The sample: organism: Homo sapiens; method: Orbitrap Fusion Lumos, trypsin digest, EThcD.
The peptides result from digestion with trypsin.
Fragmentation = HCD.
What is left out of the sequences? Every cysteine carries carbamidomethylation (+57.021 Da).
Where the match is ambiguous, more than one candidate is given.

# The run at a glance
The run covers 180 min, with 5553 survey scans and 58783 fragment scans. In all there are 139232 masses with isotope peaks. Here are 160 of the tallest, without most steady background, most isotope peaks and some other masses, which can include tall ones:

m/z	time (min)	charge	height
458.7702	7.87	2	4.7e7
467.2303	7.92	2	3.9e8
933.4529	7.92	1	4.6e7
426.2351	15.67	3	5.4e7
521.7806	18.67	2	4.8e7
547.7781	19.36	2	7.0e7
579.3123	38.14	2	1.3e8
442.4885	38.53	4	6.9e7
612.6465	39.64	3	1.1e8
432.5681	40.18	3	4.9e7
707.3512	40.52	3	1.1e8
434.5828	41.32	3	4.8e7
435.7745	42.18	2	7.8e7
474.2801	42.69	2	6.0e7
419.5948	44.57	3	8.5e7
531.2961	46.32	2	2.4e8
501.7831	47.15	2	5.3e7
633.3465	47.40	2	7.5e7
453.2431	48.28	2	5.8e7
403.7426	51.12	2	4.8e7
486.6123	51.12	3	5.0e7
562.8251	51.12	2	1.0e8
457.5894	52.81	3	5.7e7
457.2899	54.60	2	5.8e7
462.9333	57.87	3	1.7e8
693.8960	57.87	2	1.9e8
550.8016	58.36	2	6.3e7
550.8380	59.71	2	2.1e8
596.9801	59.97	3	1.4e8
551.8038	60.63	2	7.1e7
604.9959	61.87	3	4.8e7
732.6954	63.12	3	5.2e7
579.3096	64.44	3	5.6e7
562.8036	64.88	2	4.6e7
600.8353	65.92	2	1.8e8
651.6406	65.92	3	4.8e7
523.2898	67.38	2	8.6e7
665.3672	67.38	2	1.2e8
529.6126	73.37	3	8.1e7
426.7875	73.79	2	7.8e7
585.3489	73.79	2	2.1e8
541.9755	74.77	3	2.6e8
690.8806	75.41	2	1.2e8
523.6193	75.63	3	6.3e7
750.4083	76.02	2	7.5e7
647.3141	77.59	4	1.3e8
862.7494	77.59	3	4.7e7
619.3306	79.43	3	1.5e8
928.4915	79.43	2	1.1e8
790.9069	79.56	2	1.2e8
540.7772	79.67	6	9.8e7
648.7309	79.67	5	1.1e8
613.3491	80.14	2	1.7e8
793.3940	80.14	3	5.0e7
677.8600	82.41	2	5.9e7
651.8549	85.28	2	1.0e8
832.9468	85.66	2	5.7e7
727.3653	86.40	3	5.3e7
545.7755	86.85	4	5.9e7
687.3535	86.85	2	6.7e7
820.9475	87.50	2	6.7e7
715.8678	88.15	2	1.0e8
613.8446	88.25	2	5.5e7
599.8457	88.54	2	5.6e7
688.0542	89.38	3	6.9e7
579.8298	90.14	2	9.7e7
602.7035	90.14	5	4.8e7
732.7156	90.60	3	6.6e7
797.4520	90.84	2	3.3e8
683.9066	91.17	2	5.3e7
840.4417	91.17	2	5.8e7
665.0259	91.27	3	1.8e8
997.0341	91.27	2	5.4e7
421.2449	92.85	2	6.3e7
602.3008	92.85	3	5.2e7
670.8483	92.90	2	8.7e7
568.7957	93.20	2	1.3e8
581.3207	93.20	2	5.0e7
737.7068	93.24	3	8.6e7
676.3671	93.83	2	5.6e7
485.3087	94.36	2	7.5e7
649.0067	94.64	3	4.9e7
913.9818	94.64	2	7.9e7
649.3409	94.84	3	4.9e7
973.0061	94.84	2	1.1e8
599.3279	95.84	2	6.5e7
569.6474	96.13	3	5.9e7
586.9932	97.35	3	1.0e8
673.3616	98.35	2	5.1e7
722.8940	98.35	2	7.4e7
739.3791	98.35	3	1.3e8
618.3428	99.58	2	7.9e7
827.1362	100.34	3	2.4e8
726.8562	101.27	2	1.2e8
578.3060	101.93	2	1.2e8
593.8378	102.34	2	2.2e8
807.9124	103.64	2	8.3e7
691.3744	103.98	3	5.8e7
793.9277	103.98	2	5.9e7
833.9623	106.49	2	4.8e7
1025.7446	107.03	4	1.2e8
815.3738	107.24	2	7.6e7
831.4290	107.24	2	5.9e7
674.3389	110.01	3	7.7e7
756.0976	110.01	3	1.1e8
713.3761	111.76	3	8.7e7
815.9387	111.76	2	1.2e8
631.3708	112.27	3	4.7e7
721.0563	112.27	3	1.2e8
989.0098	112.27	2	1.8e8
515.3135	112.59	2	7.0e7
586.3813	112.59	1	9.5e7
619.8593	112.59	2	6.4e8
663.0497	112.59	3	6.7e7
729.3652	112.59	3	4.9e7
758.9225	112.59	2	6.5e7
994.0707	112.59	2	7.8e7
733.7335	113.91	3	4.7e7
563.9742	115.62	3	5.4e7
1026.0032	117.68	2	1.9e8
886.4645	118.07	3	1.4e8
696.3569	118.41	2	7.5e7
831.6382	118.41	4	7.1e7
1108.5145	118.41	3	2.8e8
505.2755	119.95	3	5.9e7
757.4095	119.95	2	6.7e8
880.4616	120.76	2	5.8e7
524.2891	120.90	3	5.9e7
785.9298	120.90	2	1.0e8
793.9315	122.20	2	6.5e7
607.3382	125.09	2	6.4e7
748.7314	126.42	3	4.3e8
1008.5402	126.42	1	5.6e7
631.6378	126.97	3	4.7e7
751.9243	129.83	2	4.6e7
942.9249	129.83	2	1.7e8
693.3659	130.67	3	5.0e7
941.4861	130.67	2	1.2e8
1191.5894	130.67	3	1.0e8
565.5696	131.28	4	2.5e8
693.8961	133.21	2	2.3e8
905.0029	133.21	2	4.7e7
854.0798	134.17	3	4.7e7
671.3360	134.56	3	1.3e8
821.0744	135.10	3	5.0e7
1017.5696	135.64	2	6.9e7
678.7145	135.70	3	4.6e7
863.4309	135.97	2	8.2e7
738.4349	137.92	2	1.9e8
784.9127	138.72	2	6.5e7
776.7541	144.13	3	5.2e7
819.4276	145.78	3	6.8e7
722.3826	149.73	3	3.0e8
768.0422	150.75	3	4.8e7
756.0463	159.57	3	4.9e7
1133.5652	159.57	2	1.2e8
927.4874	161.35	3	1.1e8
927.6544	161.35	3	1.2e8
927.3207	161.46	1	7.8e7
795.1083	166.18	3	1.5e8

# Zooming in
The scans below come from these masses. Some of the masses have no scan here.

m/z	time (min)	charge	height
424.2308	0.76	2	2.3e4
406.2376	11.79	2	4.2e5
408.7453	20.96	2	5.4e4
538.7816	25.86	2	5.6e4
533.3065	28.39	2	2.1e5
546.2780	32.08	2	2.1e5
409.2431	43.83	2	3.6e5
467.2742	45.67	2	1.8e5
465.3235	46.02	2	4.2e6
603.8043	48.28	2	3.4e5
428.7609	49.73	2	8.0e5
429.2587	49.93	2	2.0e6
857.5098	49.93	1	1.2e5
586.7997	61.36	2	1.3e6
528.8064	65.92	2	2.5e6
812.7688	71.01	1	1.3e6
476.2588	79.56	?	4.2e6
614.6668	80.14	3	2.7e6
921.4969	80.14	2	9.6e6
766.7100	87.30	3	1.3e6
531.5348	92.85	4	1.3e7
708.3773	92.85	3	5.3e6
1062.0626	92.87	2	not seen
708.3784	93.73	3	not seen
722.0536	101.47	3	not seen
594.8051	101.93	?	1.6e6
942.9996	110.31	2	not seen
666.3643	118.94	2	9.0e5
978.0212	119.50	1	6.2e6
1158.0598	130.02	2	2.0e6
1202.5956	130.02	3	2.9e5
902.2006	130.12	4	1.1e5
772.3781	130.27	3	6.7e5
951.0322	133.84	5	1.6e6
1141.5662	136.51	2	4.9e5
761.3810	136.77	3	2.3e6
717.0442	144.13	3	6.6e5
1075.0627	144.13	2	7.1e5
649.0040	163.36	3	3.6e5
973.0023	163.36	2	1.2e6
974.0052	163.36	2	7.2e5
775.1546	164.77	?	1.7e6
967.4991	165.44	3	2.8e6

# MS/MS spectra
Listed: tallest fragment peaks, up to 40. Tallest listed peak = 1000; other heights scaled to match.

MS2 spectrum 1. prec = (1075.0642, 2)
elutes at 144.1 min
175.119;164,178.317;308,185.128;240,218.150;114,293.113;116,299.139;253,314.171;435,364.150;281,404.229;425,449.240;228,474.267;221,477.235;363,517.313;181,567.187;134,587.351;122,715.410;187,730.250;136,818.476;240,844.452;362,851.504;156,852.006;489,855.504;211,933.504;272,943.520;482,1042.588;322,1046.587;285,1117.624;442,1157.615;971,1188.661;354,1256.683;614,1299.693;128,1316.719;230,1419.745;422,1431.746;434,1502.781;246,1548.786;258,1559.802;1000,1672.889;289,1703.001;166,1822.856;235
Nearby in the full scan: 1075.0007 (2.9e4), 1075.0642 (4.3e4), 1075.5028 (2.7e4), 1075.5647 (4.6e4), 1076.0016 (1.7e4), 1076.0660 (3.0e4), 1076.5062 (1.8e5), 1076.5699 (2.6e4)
Best match: IAEYLGADQAALDTSLIWAK
Match confidence: confident
Ion assignments:
* 185.128 = b2
* 218.150 = y2
* 293.113 = EY internal
* 314.171 = b3
* 364.150 = AEY internal
* 404.229 = y3
* 449.240 = a4
* 477.235 = b4
* 517.313 = y4
* 818.476 = y7
* 933.504 = y8
* 1046.587 = y9
* 1117.624 = y10
* 1188.661 = y11
* 1299.693 = y12-NH3
* 1316.719 = y12
* 1431.746 = y13
* 1502.781 = y14
* 1559.802 = y15
* 1672.889 = y16
Probably co-isolated: YYGGCEYVDVVEQLAIDR (2+), giving y1 175.119, y4 474.267, y5 587.351, y6 715.410, b6 730.250, y7 844.452, y8 943.520, y9 1042.588, y10 1157.615, y11 1256.683, y12 1419.745, y13 1548.786, y16 1822.856

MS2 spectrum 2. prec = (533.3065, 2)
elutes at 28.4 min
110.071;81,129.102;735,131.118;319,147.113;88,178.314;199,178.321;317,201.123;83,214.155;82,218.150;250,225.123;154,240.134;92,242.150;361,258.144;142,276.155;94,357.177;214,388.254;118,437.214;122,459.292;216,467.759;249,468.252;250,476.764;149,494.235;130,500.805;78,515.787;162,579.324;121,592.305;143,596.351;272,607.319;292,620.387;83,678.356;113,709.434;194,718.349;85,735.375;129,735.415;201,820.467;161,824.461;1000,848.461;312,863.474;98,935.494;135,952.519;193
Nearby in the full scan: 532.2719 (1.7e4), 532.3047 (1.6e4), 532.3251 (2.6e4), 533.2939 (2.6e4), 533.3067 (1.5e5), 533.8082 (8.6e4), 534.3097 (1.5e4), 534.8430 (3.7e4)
Best match: LQDLHAGLKA
Match confidence: possible
Other possibilities: LQDLHAGIKA, possible
Ion assignments (top candidate):
* 110.071 = Imm-H
* 201.123 = y2-NH3
* 214.155 = a2
* 218.150 = y2
* 225.123 = b2-NH3
* 242.150 = b2
* 357.177 = b3
* 388.254 = y4
* 437.214 = DLHA internal
* 459.292 = y5
* 467.759 = y9-H2O 2+
* 468.252 = y9-NH3 2+
* 476.764 = y9 2+
* 494.235 = QDLH internal
* 579.324 = y6-NH3
* 596.351 = y6
* 607.319 = b5
* 678.356 = b6
* 709.434 = y7
* 718.349 = b7-NH3
* 735.375 = b7
* 820.467 = a8
* 824.461 = y8
* 848.461 = b8
* 935.494 = y9-NH3
* 952.519 = y9

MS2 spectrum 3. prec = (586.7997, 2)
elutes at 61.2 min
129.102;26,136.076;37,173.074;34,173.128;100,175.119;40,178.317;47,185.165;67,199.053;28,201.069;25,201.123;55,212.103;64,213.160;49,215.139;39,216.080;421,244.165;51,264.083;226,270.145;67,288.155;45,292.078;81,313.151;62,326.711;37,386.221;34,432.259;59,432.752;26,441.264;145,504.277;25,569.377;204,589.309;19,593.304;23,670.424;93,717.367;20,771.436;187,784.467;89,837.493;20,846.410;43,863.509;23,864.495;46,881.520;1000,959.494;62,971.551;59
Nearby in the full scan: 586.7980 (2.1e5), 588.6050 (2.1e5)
Best match: CMPNTPALLR
Match confidence: confident
Ion assignments:
* 175.119 = y1
* 212.103 = PN internal
* 264.083 = a2
* 270.145 = TPA internal
* 292.078 = b2
* 313.151 = PNT internal
* 326.711 = y6-H2O 2+
* 432.259 = y8-H2O 2+
* 432.752 = y8-NH3 2+
* 441.264 = y8 2+
* 569.377 = y5
* 670.424 = y6
* 784.467 = y7
* 863.509 = y8-H2O
* 864.495 = y8-NH3
* 881.520 = y8

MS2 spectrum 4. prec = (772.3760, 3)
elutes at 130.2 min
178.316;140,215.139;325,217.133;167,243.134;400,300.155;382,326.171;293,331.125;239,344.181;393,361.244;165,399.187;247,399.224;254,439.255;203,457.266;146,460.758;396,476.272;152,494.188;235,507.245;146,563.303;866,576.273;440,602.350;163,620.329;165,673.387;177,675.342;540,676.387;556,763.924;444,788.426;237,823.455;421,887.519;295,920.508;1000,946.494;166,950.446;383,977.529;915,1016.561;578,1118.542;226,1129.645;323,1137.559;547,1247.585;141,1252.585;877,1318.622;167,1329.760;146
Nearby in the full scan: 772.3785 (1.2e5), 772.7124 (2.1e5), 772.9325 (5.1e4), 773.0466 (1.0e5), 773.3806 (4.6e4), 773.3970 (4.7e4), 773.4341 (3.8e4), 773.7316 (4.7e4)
Best match: IETLYTNDIDCGPFISDTLK
Match confidence: possible
Other possibilities: LETLYTNDIDCGPFISDTLK, possible
Ion assignments (top candidate):
* 215.139 = a2
* 243.134 = b2
* 326.171 = b3-H2O
* 331.125 = TND internal
* 344.181 = b3
* 361.244 = y3
* 439.255 = b4-H2O
* 457.266 = b4
* 460.758 = y8 2+
* 476.272 = y4
* 494.188 = YTND internal
* 507.245 = ETLY internal
* 563.303 = y5
* 620.329 = b5
* 676.387 = y6
* 823.455 = y7
* 920.508 = y8
* 950.446 = b8
* 977.529 = y9
* 1137.559 = y10
* 1252.585 = y11

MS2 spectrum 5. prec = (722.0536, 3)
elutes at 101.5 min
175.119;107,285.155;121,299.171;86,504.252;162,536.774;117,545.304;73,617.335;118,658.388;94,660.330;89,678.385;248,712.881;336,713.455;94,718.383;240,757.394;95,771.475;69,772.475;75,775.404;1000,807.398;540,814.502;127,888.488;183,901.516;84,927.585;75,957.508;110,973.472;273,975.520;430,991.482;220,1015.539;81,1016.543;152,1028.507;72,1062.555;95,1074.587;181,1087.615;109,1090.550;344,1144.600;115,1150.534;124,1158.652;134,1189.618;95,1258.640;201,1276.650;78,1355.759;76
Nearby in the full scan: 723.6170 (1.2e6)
Best match: RTDISSFPSVVSIGTINGGTR
Match confidence: confident
Ion assignments:
* 175.119 = y1
* 285.155 = ING internal
* 504.252 = y5
* 536.774 = b10-H2O 2+
* 617.335 = y6
* 660.330 = b6
* 718.383 = y7
* 757.394 = y8-H2O
* 775.404 = y8
* 807.398 = b7
* 888.488 = y9
* 957.508 = y10-H2O
* 973.472 = b9-H2O
* 975.520 = y10
* 991.482 = b9
* 1062.555 = a10
* 1074.587 = y11
* 1090.550 = b10
* 1189.618 = b11
* 1258.640 = b12-H2O
* 1276.650 = b12
Probably co-isolated: QGLQDELLELQR (2+), giving b3 299.171, y4 545.304, y5 658.388, y6 771.475, y8 1015.539

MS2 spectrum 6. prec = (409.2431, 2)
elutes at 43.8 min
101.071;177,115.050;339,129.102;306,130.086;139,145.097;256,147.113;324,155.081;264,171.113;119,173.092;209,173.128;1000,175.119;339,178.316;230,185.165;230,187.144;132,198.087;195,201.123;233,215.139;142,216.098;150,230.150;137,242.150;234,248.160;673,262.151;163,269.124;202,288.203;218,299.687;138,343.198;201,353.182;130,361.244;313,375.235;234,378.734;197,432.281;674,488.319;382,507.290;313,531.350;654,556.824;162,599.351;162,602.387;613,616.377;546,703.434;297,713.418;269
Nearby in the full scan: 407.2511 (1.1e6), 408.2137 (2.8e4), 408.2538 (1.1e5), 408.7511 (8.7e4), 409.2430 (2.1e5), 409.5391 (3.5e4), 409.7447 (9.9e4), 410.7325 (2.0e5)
Best match: [Carbamyl]-ATAVAITK
Match confidence: probable
Ion assignments:
* 115.050 = b1
* 129.102 = y1-H2O
* 130.086 = y1-NH3
* 145.097 = TA-CO internal
* 147.113 = y1
* 155.081 = TA-H2O internal
* 171.113 = AV internal
* 173.092 = TA internal
* 187.144 = IT-CO internal
* 198.087 = b2-H2O
* 215.139 = IT internal
* 216.098 = b2
* 230.150 = y2-H2O
* 242.150 = AVA internal
* 248.160 = y2
* 269.124 = b3-H2O
* 343.198 = TAVA internal
* 361.244 = y3
* 432.281 = y4
* 531.350 = y5
* 602.387 = y6
* 703.434 = y7

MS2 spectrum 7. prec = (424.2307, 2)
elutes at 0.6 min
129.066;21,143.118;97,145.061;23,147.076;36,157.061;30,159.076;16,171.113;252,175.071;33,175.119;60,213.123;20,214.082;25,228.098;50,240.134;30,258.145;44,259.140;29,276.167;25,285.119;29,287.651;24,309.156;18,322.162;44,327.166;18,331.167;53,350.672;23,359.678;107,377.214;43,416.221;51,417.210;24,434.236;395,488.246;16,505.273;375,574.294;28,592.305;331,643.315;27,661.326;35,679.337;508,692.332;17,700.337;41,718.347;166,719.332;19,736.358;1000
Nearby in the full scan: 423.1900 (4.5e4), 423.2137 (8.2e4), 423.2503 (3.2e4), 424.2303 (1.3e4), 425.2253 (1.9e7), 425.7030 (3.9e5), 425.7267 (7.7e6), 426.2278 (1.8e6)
Best match: AVGNAGTTR at M+1
Match confidence: probable
Ion assignments:
* 143.118 = a2
* 171.113 = b2
* 175.119 = y1
* 259.140 = y2-NH3
* 276.167 = y2
* 377.214 = y3
* 416.221 = y4-H2O
* 417.210 = y4-NH3
* 434.236 = y4
* 488.246 = y5-NH3
* 505.273 = y5

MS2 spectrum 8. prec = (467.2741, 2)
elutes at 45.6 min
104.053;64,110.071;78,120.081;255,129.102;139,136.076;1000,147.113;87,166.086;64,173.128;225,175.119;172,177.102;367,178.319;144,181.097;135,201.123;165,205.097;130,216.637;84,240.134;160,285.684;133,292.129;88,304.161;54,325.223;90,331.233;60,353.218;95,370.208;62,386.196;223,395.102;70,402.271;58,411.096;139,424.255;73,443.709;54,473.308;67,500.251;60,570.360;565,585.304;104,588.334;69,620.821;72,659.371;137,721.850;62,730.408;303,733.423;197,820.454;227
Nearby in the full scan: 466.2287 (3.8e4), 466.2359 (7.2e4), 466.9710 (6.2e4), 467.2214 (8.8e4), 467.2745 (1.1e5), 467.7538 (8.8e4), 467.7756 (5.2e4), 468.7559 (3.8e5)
Best match: LSYPAAIAK
Match confidence: confident
Ion assignments:
* 129.102 = y1-H2O
* 136.076 = Imm-Y
* 147.113 = y1
* 173.128 = a2
* 201.123 = b2
* 240.134 = PAA internal
* 285.684 = y6 2+
* 331.233 = y3
* 353.218 = PAAI internal
* 402.271 = y4
* 424.255 = PAAIA internal
* 473.308 = y5
* 570.360 = y6
* 585.304 = b6-H2O
* 733.423 = y7
* 820.454 = y8

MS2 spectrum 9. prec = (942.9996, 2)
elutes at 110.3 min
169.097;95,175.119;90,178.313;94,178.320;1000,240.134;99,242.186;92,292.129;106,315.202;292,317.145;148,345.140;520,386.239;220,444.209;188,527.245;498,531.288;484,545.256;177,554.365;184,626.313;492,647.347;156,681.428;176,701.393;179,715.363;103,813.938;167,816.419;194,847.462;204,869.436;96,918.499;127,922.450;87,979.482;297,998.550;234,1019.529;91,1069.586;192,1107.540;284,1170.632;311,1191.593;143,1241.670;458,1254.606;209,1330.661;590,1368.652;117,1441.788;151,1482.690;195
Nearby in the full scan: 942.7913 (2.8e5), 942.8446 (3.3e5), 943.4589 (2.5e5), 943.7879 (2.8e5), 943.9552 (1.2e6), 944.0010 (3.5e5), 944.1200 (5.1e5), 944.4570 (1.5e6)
Best match: [Carbamyl]-SDVVTVATADTTPVVAPAK
Match confidence: probable
Ion assignments:
* 169.097 = AP internal
* 240.134 = APA internal
* 315.202 = y3
* 317.145 = a3
* 345.140 = b3
* 386.239 = y4
* 444.209 = b4
* 527.245 = b5-H2O
* 545.256 = b5
* 626.313 = b6-H2O
* 681.428 = y7
* 715.363 = b7
* 869.436 = b9-H2O
* 998.550 = y10
* 1069.586 = y11
* 1170.632 = y12
* 1241.670 = y13
* 1441.788 = y15

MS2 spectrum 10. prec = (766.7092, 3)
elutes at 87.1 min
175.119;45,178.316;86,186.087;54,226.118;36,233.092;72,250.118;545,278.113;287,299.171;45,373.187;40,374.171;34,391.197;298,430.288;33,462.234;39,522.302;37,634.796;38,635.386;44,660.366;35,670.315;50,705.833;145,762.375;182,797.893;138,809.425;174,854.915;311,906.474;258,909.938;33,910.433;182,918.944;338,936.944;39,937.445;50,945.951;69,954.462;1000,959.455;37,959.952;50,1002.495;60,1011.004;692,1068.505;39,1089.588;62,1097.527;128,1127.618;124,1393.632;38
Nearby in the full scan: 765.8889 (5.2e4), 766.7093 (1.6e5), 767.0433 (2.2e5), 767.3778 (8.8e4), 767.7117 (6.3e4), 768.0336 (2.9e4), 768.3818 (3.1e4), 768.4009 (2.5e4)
Best match: NYLAQNAIAAAESGDYSEVRR
Match confidence: confident
Ion assignments:
* 175.119 = y1
* 186.087 = NA internal
* 250.118 = a2
* 278.113 = b2
* 299.171 = NAI internal
* 373.187 = b3-H2O
* 374.171 = b3-NH3
* 391.197 = b3
* 430.288 = y3
* 462.234 = b4
* 634.796 = y11 2+
* 670.315 = y12 2+
* 705.833 = y13 2+
* 762.375 = y14 2+
* 797.893 = y15 2+
* 809.425 = y6
* 854.915 = y16 2+
* 909.938 = y17-H2O 2+
* 910.433 = y17-NH3 2+
* 918.944 = y17 2+
* 945.951 = y18-NH3 2+
* 954.462 = y18 2+
* 1002.495 = y19-NH3 2+
* 1011.004 = y19 2+
* 1068.505 = y9
* 1393.632 = y13-NH3

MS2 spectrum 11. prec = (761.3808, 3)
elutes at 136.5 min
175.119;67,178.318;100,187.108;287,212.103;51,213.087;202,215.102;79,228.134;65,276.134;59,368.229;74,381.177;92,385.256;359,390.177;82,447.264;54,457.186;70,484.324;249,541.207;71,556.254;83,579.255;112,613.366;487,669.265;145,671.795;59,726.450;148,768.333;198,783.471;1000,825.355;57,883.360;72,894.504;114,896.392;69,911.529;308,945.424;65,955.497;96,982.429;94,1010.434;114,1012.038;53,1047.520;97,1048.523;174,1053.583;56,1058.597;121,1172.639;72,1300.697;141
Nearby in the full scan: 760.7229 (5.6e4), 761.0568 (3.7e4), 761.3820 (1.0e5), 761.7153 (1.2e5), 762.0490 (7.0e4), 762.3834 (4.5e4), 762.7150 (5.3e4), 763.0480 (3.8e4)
Best match: DVPDPACQVGANFQGIEVPLR
Match confidence: confident
Ion assignments:
* 175.119 = y1
* 187.108 = a2
* 213.087 = PD internal
* 215.102 = b2
* 228.134 = QV internal
* 276.134 = FQ internal
* 368.229 = y3-NH3
* 381.177 = PDPA internal
* 385.256 = y3
* 390.177 = NFQ internal
* 447.264 = y8-H2O 2+
* 457.186 = PACQ internal
* 484.324 = y4
* 541.207 = PDPAC internal
* 556.254 = PACQV internal
* 613.366 = y5
* 669.265 = PDPACQ internal
* 726.450 = y6
* 783.471 = y7
* 883.360 = b8
* 894.504 = y8-NH3
* 911.529 = y8
* 982.429 = b9
* 1058.597 = y9
* 1172.639 = y10
* 1300.697 = y12

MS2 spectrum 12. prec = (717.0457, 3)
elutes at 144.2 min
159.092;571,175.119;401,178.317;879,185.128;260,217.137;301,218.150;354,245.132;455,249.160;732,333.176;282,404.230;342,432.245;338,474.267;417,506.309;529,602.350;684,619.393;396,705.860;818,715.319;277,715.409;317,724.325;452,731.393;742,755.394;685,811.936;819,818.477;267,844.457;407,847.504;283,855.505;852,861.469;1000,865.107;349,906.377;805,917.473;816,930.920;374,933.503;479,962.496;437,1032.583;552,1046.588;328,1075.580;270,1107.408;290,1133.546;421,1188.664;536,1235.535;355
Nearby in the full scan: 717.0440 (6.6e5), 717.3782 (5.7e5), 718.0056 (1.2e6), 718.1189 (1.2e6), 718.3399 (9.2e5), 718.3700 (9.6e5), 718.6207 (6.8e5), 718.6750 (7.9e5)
The same neutral mass as scan 1, in a different charge state and at about the same time. The peaks in common include scan 1's b2, y2, y3, y7, y8, y9 and y11.
Best match: IAEYLGADQAALDTSLIWAK
Match confidence: probable
Ion assignments:
* 159.092 = Imm-W
* 185.128 = b2
* 218.150 = y2
* 404.230 = y3
* 818.477 = y7
* 933.503 = y8
* 1046.588 = y9
* 1188.664 = y11
Probably co-isolated: FGLQCGGADLSEWEAVVDAK (3+), giving y3 333.176, y4 432.245, y6 602.350, y7 731.393, b9 906.377, y8 917.473, y10 1133.546, b12 1235.535

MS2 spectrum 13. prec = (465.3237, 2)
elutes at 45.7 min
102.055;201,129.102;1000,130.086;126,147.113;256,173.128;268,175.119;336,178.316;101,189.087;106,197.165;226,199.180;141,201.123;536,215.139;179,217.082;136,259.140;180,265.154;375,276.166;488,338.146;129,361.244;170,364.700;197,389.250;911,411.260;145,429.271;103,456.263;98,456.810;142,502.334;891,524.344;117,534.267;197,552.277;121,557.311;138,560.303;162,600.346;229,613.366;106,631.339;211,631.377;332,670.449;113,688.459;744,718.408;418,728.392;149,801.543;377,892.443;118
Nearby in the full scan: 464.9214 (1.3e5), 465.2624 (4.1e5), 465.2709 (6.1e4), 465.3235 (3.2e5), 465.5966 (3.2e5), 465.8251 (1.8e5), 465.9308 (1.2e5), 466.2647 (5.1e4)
Best match: KITLLTIK
Match confidence: confident
Ion assignments:
* 129.102 = y1-H2O
* 130.086 = y1-NH3
* 147.113 = y1
* 361.244 = y3
* 456.810 = prec-NH3 2+
* 670.449 = b6
* 688.459 = y6
* 801.543 = y7
Probably co-isolated: KLMTTTSELITR (3+), giving y1 175.119, y2 276.166, y3 389.250, y4 502.334, y5 631.377, y6 718.408, b8 892.443

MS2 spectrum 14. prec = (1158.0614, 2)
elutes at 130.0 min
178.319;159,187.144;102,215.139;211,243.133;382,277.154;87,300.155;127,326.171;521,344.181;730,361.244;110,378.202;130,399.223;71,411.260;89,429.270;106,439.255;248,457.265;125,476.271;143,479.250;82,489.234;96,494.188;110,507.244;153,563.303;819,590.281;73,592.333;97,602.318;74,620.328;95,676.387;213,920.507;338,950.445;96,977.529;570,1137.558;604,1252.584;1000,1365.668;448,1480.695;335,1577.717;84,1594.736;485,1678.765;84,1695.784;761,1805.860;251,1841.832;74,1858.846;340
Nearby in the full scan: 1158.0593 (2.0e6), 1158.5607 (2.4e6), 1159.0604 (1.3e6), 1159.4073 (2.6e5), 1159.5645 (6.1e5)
Best match: IETLYTNDIDCGPFISDTLK
Match confidence: possible
Other possibilities: LETLYTNDIDCGPFISDTLK, possible
Ion assignments (top candidate):
* 215.139 = a2
* 243.133 = b2
* 277.154 = LY internal
* 326.171 = b3-H2O
* 344.181 = b3
* 361.244 = y3
* 378.202 = TLY internal
* 429.270 = a4
* 439.255 = b4-H2O
* 457.265 = b4
* 476.271 = y4
* 479.250 = TLYT internal
* 494.188 = YTND internal
* 507.244 = ETLY internal
* 563.303 = y5
* 592.333 = a5
* 602.318 = b5-H2O
* 620.328 = b5
* 676.387 = y6
* 920.507 = y8
* 950.445 = b8
* 977.529 = y9
* 1137.558 = y10
* 1252.584 = y11
* 1365.668 = y12
* 1480.695 = y13
* 1577.717 = y14-NH3
* 1594.736 = y14
* 1678.765 = y15-NH3
* 1695.784 = y15
* 1841.832 = y16-NH3
* 1858.846 = y16

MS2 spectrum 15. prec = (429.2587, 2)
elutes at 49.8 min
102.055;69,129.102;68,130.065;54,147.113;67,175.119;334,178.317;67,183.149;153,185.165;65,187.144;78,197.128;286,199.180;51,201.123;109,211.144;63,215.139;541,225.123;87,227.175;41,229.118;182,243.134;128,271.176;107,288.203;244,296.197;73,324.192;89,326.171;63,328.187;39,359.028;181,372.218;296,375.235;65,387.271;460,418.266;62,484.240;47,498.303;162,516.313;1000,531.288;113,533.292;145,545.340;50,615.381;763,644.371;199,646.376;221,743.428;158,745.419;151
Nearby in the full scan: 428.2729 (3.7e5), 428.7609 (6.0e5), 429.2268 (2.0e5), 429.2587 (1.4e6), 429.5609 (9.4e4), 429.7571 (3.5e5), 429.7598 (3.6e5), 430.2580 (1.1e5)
Best match: LPLDASIK at M+1
Match confidence: probable
Other possibilities: ELVEVIR, unlikely
Ion assignments (top candidate):
* 129.102 = y1-H2O
* 147.113 = y1
* 183.149 = a2
* 201.123 = y4-NH3 2+
* 211.144 = b2
* 372.218 = y7 2+
* 418.266 = y4
* 533.292 = y5
* 646.376 = y6
* 743.428 = y7

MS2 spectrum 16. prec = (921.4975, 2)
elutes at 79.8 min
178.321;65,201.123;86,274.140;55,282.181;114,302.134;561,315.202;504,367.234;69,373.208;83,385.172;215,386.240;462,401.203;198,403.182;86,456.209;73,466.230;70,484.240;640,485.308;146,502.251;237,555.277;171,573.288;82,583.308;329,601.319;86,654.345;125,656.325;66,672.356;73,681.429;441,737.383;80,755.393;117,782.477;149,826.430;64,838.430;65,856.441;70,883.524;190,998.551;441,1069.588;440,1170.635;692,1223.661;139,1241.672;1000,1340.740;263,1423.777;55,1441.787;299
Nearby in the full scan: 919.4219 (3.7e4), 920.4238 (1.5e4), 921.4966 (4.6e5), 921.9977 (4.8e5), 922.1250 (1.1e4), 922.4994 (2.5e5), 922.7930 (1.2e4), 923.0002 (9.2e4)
Against scan 9, the neutral mass is about 43.00 Da lighter. Recurring here: scan 9's y3, y4, y7, y10, y11, y12, y13 and y15. Moved by the same mass: scan 9's b3 to 302.134, b4 to 401.203, b5 to 502.251, b7 to 672.356.
Best match: SDVVTVATADTTPVVAPAK
Match confidence: confident
Ion assignments:
* 201.123 = y2-NH3
* 274.140 = a3
* 302.134 = b3
* 315.202 = y3
* 367.234 = PVVA internal
* 373.208 = a4
* 386.240 = y4
* 401.203 = b4
* 484.240 = b5-H2O
* 485.308 = y5
* 502.251 = b5
* 583.308 = b6-H2O
* 601.319 = b6
* 654.345 = b7-H2O
* 672.356 = b7
* 681.429 = y7
* 755.393 = b8-H2O
* 782.477 = y8
* 826.430 = b9-H2O
* 883.524 = y9
* 998.551 = y10
* 1069.588 = y11
* 1170.635 = y12
* 1223.661 = y13-H2O
* 1241.672 = y13
* 1340.740 = y14
* 1423.777 = y15-H2O
* 1441.787 = y15

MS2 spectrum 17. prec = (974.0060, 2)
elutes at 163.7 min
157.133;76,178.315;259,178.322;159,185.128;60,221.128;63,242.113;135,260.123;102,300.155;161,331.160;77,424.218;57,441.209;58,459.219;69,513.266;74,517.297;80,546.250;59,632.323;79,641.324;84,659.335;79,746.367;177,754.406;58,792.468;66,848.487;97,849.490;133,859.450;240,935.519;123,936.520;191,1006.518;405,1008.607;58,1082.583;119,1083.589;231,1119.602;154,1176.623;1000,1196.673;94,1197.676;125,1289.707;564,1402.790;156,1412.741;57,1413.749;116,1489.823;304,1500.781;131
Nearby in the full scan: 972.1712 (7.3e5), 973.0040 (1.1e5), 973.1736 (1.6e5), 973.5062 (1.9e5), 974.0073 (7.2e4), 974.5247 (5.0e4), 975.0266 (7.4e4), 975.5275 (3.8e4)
Best match: AIDFSSELFSGPTSLVFK at M+2
Match confidence: probable
Ion assignments:
* 157.133 = a2
* 185.128 = b2
* 300.155 = b3
* 848.487 = y8
* 849.490 = y8 M+1
* 935.519 = y9
* 936.520 = y9 M+1
* 1082.583 = y10
* 1083.589 = y10 M+1

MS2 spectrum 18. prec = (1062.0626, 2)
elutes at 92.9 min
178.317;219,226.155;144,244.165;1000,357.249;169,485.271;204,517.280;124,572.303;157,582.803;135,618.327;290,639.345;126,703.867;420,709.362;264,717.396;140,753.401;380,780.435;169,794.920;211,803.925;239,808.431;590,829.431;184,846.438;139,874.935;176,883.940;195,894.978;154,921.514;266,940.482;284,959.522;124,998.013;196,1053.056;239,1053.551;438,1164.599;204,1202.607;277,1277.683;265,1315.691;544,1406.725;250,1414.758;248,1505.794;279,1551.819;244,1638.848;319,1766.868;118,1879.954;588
Best match: KGGEISHVLNEIEVTCLPK
Match confidence: confident
Ion assignments:
* 226.155 = y2-H2O
* 244.165 = y2
* 357.249 = y3
* 485.271 = b5
* 517.280 = y4
* 572.303 = b6
* 582.803 = b11 2+
* 618.327 = y5
* 639.345 = b12 2+
* 703.867 = b13 2+
* 709.362 = b7
* 717.396 = y6
* 753.401 = b14 2+
* 780.435 = a8
* 794.920 = b15-H2O 2+
* 803.925 = b15 2+
* 808.431 = b8
* 846.438 = y7
* 874.935 = b16-H2O 2+
* 883.940 = b16 2+
* 921.514 = b9
* 940.482 = b17 2+
* 959.522 = y8
* 998.013 = y18 2+
* 1053.056 = prec-H2O 2+
* 1053.551 = prec-NH3 2+
* 1164.599 = b11
* 1202.607 = y10
* 1277.683 = b12
* 1315.691 = y11
* 1406.725 = b13
* 1414.758 = y12
* 1505.794 = b14
* 1551.819 = y13
* 1638.848 = y14
* 1766.868 = b16
* 1879.954 = b17

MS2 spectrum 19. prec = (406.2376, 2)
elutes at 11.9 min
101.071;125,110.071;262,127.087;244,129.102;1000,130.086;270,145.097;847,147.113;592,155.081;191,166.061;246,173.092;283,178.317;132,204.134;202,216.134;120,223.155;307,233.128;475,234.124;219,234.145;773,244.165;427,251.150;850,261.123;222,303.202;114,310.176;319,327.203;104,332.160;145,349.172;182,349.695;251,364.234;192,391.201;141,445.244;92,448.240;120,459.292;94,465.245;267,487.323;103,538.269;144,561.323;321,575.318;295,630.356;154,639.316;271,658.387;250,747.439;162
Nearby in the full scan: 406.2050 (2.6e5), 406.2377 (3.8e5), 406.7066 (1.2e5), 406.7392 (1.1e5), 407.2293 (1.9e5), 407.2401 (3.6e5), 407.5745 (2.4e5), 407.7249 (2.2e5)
Best match: LHLVDSK
Match confidence: confident
Ion assignments:
* 110.071 = Imm-H
* 129.102 = y1-H2O
* 130.086 = y1-NH3
* 147.113 = y1
* 216.134 = y2-H2O
* 223.155 = a2
* 234.145 = y2
* 251.150 = b2
* 349.172 = y3
* 349.695 = y6 2+
* 364.234 = b3
* 448.240 = y4
* 465.245 = HLVD internal
* 561.323 = y5

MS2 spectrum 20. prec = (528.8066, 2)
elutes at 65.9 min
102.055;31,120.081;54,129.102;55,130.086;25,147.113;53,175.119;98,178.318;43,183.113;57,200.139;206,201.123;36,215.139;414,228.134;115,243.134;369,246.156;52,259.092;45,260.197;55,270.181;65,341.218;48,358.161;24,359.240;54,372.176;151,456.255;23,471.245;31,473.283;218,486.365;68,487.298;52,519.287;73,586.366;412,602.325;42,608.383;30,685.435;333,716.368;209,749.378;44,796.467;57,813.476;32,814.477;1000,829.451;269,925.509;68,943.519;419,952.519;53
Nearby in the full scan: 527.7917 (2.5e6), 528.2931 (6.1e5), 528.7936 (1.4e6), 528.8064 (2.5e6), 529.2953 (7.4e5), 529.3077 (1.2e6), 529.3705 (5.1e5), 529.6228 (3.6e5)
Best match: IEEVLNLAR
Match confidence: confident
Ion assignments:
* 102.055 = Imm-E
* 175.119 = y1
* 200.139 = LN-CO internal
* 215.139 = a2
* 228.134 = LN internal
* 243.134 = b2
* 246.156 = y2
* 259.092 = EE internal
* 341.218 = LNL internal
* 358.161 = EEV internal
* 359.240 = y3
* 372.176 = b3
* 456.255 = y4-NH3
* 471.245 = b4
* 473.283 = y4
* 586.366 = y5
* 685.435 = y6
* 796.467 = y7-H2O
* 814.477 = y7
* 925.509 = y8-H2O
* 943.519 = y8

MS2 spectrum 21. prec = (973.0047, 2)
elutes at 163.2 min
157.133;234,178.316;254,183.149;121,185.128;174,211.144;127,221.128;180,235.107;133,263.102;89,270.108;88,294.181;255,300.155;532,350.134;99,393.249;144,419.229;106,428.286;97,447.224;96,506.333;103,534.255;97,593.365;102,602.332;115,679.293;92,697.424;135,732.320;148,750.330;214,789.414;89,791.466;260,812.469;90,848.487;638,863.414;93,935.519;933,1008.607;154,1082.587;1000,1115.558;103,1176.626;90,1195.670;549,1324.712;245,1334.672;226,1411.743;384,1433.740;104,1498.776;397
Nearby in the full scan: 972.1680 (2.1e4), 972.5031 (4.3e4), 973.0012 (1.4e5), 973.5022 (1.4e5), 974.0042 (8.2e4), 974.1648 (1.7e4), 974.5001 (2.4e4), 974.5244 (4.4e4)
Best match: AIDFSSELFSGPTSLVFK
Match confidence: confident
Ion assignments:
* 157.133 = a2
* 185.128 = b2
* 235.107 = FS internal
* 263.102 = DF internal
* 294.181 = y2
* 300.155 = b3
* 350.134 = DFS internal
* 393.249 = y3
* 419.229 = a4
* 447.224 = b4
* 506.333 = y4
* 534.255 = b5
* 593.365 = y5
* 732.320 = b7-H2O
* 750.330 = b7
* 791.466 = y7
* 848.487 = y8
* 863.414 = b8
* 935.519 = y9
* 1082.587 = y10
* 1195.670 = y11
* 1324.712 = y12
* 1411.743 = y13
* 1498.776 = y14

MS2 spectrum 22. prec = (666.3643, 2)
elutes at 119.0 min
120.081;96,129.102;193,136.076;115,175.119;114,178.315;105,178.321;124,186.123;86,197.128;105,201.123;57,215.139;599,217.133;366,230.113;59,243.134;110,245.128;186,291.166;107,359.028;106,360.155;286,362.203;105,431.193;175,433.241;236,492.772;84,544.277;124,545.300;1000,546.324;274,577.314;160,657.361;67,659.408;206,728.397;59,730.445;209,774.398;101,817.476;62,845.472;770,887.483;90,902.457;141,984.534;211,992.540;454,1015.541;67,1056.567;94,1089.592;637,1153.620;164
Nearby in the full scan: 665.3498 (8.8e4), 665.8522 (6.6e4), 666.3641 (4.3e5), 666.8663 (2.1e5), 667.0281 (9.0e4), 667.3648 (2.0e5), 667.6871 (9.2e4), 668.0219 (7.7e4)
Best match: EIPFDALIAASGK
Match confidence: confident
Ion assignments:
* 120.081 = Imm-F
* 129.102 = y1-H2O
* 186.123 = y2-H2O
* 215.139 = a2
* 217.133 = PF-CO internal
* 230.113 = AAS internal
* 243.134 = b2
* 245.128 = PF internal
* 291.166 = y3
* 360.155 = PFD internal
* 362.203 = y4
* 431.193 = PFDA internal
* 433.241 = y5
* 544.277 = PFDAL internal
* 545.300 = y11 2+
* 546.324 = y6
* 657.361 = prec-H2O 2+
* 659.408 = y7
* 730.445 = y8
* 845.472 = y9
* 992.540 = y10
* 1089.592 = y11

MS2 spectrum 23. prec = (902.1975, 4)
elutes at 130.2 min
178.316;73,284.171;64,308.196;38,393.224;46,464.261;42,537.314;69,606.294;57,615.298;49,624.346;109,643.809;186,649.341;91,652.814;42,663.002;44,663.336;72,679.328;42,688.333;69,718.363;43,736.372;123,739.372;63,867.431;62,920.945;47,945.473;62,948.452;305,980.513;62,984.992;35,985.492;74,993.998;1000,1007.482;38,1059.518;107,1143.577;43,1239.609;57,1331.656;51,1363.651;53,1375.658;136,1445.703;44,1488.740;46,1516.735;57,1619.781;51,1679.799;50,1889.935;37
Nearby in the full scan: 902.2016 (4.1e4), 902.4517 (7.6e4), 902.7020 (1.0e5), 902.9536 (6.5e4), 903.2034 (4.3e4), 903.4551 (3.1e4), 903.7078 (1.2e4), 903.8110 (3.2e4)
Best match: [Carbamyl]-VIHAGQSPDPTTGALMPPIYANSTYLQDSPGVHK
Match confidence: probable
Ion assignments:
* 284.171 = y2
* 308.196 = PPI internal
* 393.224 = b3
* 464.261 = b4
* 537.314 = y5
* 615.298 = b12-H2O 2+
* 624.346 = y6
* 643.809 = b13-H2O 2+
* 649.341 = b6
* 652.814 = b13 2+
* 663.002 = y18 3+
* 663.336 = y18 3+ M+1
* 679.328 = b14-H2O 2+
* 688.333 = b14 2+
* 718.363 = b7-H2O
* 736.372 = b7
* 739.372 = y7
* 867.431 = y8
* 945.473 = y17 2+
* 948.452 = b9
* 980.513 = y9
* 984.992 = y18-H2O 2+
* 985.492 = y18-NH3 2+
* 993.998 = y18 2+
* 1059.518 = y19 2+
* 1143.577 = y10
* 1331.656 = y12
* 1375.658 = b14
* 1445.703 = y13
* 1488.740 = b15
* 1516.735 = y14
* 1619.781 = b16
* 1679.799 = y15
* 1889.935 = y17

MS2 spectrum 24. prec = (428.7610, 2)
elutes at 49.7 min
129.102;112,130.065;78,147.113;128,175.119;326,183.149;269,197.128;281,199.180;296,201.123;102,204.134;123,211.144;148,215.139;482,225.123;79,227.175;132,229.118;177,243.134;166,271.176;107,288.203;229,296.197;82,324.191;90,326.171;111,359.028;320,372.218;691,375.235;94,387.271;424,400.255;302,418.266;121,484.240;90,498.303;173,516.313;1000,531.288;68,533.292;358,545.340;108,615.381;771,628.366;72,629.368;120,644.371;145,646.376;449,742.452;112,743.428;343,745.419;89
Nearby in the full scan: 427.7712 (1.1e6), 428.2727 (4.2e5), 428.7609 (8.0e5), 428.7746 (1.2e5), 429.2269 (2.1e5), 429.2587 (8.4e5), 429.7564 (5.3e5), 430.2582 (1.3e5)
Best match: LPLDASIK
Match confidence: confident
Ion assignments:
* 129.102 = y1-H2O
* 147.113 = y1
* 183.149 = a2
* 201.123 = y4-NH3 2+
* 211.144 = b2
* 326.171 = PLD internal
* 372.218 = y7 2+
* 400.255 = y4-H2O
* 418.266 = y4
* 484.240 = PLDAS internal
* 533.292 = y5
* 628.366 = y6-H2O
* 646.376 = y6
* 743.428 = y7

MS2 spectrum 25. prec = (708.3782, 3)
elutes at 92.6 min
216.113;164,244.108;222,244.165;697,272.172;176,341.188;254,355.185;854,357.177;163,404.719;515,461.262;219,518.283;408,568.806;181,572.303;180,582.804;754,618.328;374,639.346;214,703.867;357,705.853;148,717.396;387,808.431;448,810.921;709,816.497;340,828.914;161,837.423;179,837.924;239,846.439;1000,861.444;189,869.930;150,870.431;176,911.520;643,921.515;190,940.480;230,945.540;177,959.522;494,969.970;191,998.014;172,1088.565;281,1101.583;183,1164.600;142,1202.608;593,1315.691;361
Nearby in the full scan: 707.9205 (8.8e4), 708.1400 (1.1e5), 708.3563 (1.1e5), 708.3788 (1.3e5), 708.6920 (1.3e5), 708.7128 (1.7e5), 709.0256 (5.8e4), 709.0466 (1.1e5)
Same neutral mass as scan 18, at another charge and at about the same time. Shared peaks include scan 18's y2, y5, y6, y7, y8, y10, y11 and y18 2+.
Best match: KGGEISHVLNEIEVTCLPK
Match confidence: confident
Ion assignments:
* 244.165 = y2
* 355.185 = b7 2+
* 357.177 = LNE internal
* 404.719 = b8 2+
* 461.262 = b9 2+
* 518.283 = b10 2+
* 572.303 = b6
* 582.804 = b11 2+
* 618.328 = y5
* 639.346 = b12 2+
* 703.867 = b13 2+
* 717.396 = y6
* 808.431 = b8
* 810.921 = y14-H2O 2+
* 846.439 = y7
* 921.515 = b9
* 940.480 = b17 2+
* 959.522 = y8
* 998.014 = y18 2+
* 1088.565 = y9
* 1164.600 = b11
* 1202.608 = y10
* 1315.691 = y11

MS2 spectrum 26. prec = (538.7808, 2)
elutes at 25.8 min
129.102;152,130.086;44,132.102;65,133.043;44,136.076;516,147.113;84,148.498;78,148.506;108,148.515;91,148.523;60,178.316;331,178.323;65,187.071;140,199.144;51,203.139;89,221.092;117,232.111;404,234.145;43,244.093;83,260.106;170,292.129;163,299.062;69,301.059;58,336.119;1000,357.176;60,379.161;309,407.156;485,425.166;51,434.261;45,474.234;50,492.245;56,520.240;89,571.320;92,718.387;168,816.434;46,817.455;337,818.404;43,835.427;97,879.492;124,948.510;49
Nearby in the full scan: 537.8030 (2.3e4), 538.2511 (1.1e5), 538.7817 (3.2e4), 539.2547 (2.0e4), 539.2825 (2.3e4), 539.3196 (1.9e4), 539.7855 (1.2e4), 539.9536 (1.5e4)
Best match: CVVFHSLSK
Match confidence: confident
Ion assignments:
* 129.102 = y1-H2O
* 130.086 = y1-NH3
* 133.043 = a1
* 147.113 = y1
* 232.111 = a2
* 234.145 = y2
* 260.106 = b2
* 434.261 = y4
* 571.320 = y5
* 718.387 = y6
* 817.455 = y7

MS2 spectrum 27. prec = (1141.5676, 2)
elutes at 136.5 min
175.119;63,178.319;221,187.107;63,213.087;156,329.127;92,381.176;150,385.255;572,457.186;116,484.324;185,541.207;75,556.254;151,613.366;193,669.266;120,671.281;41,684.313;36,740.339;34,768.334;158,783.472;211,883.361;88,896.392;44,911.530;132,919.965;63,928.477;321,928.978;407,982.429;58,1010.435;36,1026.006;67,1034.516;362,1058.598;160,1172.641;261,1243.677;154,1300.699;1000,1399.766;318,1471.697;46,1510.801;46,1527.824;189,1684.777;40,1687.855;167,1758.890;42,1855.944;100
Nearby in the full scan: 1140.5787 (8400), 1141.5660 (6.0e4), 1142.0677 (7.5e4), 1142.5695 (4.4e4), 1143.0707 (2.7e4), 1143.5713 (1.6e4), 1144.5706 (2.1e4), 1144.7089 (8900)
Same neutral mass as scan 11, in a different charge state and at about the same time. The peaks in common include that scan's y3, y4, y5, y7, y8, y9, y10 and y12.
Best match: DVPDPACQVGANFQGIEVPLR
Match confidence: confident
Ion assignments:
* 175.119 = y1
* 187.107 = a2
* 213.087 = PD internal
* 329.127 = PAC internal
* 381.176 = PDPA internal
* 385.255 = y3
* 457.186 = PACQ internal
* 484.324 = y4
* 541.207 = PDPAC internal
* 556.254 = PACQV internal
* 613.366 = y5
* 669.266 = PDPACQ internal
* 783.472 = y7
* 883.361 = b8
* 911.530 = y8
* 919.965 = y17-NH3 2+
* 928.477 = y17 2+
* 928.978 = y17 2+ M+1
* 982.429 = b9
* 1026.006 = y19-NH3 2+
* 1034.516 = y19 2+
* 1058.598 = y9
* 1172.641 = y10
* 1243.677 = y11
* 1300.699 = y12
* 1399.766 = y13
* 1510.801 = y14-NH3
* 1527.824 = y14
* 1687.855 = y15
* 1758.890 = y16
* 1855.944 = y17

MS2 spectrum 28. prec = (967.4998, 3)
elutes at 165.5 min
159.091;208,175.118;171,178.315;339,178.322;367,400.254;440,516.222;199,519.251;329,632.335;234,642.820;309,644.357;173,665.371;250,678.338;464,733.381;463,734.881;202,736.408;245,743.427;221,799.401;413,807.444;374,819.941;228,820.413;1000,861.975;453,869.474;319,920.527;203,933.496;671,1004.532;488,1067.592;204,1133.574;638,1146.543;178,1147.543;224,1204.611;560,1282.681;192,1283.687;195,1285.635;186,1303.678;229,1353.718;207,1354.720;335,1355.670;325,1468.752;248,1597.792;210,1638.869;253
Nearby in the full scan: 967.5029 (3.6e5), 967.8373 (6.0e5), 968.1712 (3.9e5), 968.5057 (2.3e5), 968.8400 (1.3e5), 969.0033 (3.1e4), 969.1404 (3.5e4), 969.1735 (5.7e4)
Best match: AMAAIQANREDLALEVAEAISTLTNER
Match confidence: confident
Ion assignments:
* 175.118 = y1
* 519.251 = y4
* 632.335 = y5
* 642.820 = b12 2+
* 678.338 = b13 2+
* 733.381 = y6
* 734.881 = b14 2+
* 799.401 = b15 2+
* 820.413 = y7
* 933.496 = y8
* 1004.532 = y9
* 1133.574 = y10
* 1204.611 = y11
* 1303.678 = y12
* 1355.670 = b13
* 1468.752 = b14
* 1597.792 = b15

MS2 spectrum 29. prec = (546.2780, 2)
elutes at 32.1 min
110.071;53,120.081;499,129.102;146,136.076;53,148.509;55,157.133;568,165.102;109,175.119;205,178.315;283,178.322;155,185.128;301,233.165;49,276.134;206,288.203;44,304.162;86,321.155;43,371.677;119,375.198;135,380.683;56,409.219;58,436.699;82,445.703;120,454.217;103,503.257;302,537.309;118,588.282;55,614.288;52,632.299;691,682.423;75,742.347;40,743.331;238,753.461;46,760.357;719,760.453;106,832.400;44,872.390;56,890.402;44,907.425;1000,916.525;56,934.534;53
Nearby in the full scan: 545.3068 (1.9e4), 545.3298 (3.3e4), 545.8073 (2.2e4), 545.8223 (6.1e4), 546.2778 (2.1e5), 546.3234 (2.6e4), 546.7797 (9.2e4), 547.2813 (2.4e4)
Best match: ALFQEQAER
Match confidence: confident
Ion assignments:
* 120.081 = Imm-F
* 157.133 = a2
* 175.119 = y1
* 185.128 = b2
* 276.134 = FQ internal
* 304.162 = y2
* 371.677 = y6-H2O 2+
* 375.198 = y3
* 380.683 = y6 2+
* 445.703 = y7-NH3 2+
* 454.217 = y7 2+
* 503.257 = y4
* 614.288 = y5-H2O
* 632.299 = y5
* 742.347 = y6-H2O
* 743.331 = y6-NH3
* 760.357 = y6
* 890.402 = y7-NH3
* 907.425 = y7
Probably co-isolated: RVLLAEAYR (2+), giving y3 409.219, b6 682.423, b7 753.461, b8 916.525, y8 934.534

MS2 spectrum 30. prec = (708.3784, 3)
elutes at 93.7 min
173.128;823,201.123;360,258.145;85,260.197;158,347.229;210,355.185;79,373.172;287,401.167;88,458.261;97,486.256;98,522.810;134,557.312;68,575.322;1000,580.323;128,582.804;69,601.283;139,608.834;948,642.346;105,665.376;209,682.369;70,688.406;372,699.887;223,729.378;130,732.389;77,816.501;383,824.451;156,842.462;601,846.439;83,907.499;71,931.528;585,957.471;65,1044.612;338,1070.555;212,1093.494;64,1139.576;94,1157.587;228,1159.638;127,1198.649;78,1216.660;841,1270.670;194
Best match: unidentified
Seems to contain ions of: SLGDLDKLPMSLK (2+), giving b2 201.123, b3 258.145, y2 260.197, y3 347.229, b4 373.172, b5 486.256, y5 575.322, b6 601.283, y6 688.406, b7 729.378, y7 816.501, b8 842.462, y8 931.528, y9 1044.612, b10 1070.555, b11 1157.587, y10 1159.638, y11 1216.660, b12 1270.670

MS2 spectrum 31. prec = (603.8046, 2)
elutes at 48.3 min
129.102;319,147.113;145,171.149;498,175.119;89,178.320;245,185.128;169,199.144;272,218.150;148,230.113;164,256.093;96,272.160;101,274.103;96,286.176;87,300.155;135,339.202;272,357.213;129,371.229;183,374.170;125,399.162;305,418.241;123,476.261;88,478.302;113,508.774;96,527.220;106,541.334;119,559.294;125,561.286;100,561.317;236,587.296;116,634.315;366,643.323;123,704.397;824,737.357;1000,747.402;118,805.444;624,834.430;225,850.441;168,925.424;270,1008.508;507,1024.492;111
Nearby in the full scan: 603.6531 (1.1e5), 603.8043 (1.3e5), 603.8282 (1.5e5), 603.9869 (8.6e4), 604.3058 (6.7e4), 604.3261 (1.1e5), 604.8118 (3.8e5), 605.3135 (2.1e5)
Best match: GDTQTPEFLAK
Match confidence: confident
Ion assignments:
* 129.102 = y1-H2O
* 147.113 = y1
* 218.150 = y2
* 256.093 = b3-H2O
* 274.103 = b3
* 374.170 = PEF internal
* 478.302 = y4
* 508.774 = y9-H2O 2+
* 704.397 = y6
* 805.444 = y7

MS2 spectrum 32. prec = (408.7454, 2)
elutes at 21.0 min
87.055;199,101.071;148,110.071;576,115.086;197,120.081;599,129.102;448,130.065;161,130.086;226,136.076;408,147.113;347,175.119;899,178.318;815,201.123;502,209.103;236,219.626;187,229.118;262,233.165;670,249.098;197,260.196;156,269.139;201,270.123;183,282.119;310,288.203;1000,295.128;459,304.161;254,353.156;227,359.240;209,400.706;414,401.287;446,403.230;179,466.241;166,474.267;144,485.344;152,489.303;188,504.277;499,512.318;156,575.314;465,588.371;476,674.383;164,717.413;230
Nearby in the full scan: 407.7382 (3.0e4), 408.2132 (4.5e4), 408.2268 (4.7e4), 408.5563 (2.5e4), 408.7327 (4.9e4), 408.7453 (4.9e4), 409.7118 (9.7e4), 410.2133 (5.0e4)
Best match: VEVAGTLK
Match confidence: probable
Ion assignments:
* 129.102 = y1-H2O
* 130.086 = y1-NH3
* 147.113 = y1
* 201.123 = a2
* 229.118 = b2
* 260.196 = y2
* 489.303 = y5
* 588.371 = y6
* 717.413 = y7
Probably co-isolated: SGHALNNQLLR (3+), giving y1 175.119, b3 282.119, y2 288.203, b4 353.156, y3 401.287, b5 466.241

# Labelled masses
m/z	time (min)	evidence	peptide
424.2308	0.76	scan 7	AVGNAGTTR at M+1
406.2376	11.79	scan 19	LHLVDSK
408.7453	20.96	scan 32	VEVAGTLK
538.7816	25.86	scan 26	CVVFHSLSK
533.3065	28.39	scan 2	LQDLHAGLKA (I or L uncertain)
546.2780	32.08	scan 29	ALFQEQAER
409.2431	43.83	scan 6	[Carbamyl]-ATAVAITK
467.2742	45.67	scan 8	LSYPAAIAK
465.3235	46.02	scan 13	KITLLTIK
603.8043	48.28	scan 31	GDTQTPEFLAK
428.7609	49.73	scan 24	LPLDASIK
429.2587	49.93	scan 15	LPLDASIK at M+1
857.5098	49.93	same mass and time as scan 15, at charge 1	LPLDASIK at M+1
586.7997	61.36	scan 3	CMPNTPALLR
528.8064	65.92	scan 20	IEEVLNLAR
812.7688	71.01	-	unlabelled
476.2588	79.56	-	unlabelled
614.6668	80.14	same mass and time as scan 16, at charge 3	SDVVTVATADTTPVVAPAK
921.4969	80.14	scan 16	SDVVTVATADTTPVVAPAK
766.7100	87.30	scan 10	NYLAQNAIAAAESGDYSEVRR
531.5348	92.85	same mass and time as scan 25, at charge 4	KGGEISHVLNEIEVTCLPK
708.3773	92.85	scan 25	KGGEISHVLNEIEVTCLPK
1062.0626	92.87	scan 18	KGGEISHVLNEIEVTCLPK
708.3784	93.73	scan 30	unlabelled
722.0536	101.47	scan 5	RTDISSFPSVVSIGTINGGTR
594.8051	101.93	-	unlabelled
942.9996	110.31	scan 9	[Carbamyl]-SDVVTVATADTTPVVAPAK
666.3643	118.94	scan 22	EIPFDALIAASGK
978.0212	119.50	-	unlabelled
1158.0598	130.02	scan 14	IETLYTNDIDCGPFISDTLK (I or L uncertain)
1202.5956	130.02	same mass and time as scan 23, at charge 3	[Carbamyl]-VIHAGQSPDPTTGALMPPIYANSTYLQDSPGVHK
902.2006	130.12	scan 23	[Carbamyl]-VIHAGQSPDPTTGALMPPIYANSTYLQDSPGVHK
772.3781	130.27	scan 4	IETLYTNDIDCGPFISDTLK (I or L uncertain)
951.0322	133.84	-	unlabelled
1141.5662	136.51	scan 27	DVPDPACQVGANFQGIEVPLR
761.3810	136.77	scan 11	DVPDPACQVGANFQGIEVPLR
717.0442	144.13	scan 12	IAEYLGADQAALDTSLIWAK
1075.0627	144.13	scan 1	IAEYLGADQAALDTSLIWAK
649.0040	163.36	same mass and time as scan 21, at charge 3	AIDFSSELFSGPTSLVFK
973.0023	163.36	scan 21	AIDFSSELFSGPTSLVFK
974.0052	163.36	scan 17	AIDFSSELFSGPTSLVFK at M+2
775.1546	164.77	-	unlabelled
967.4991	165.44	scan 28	AMAAIQANREDLALEVAEAISTLTNER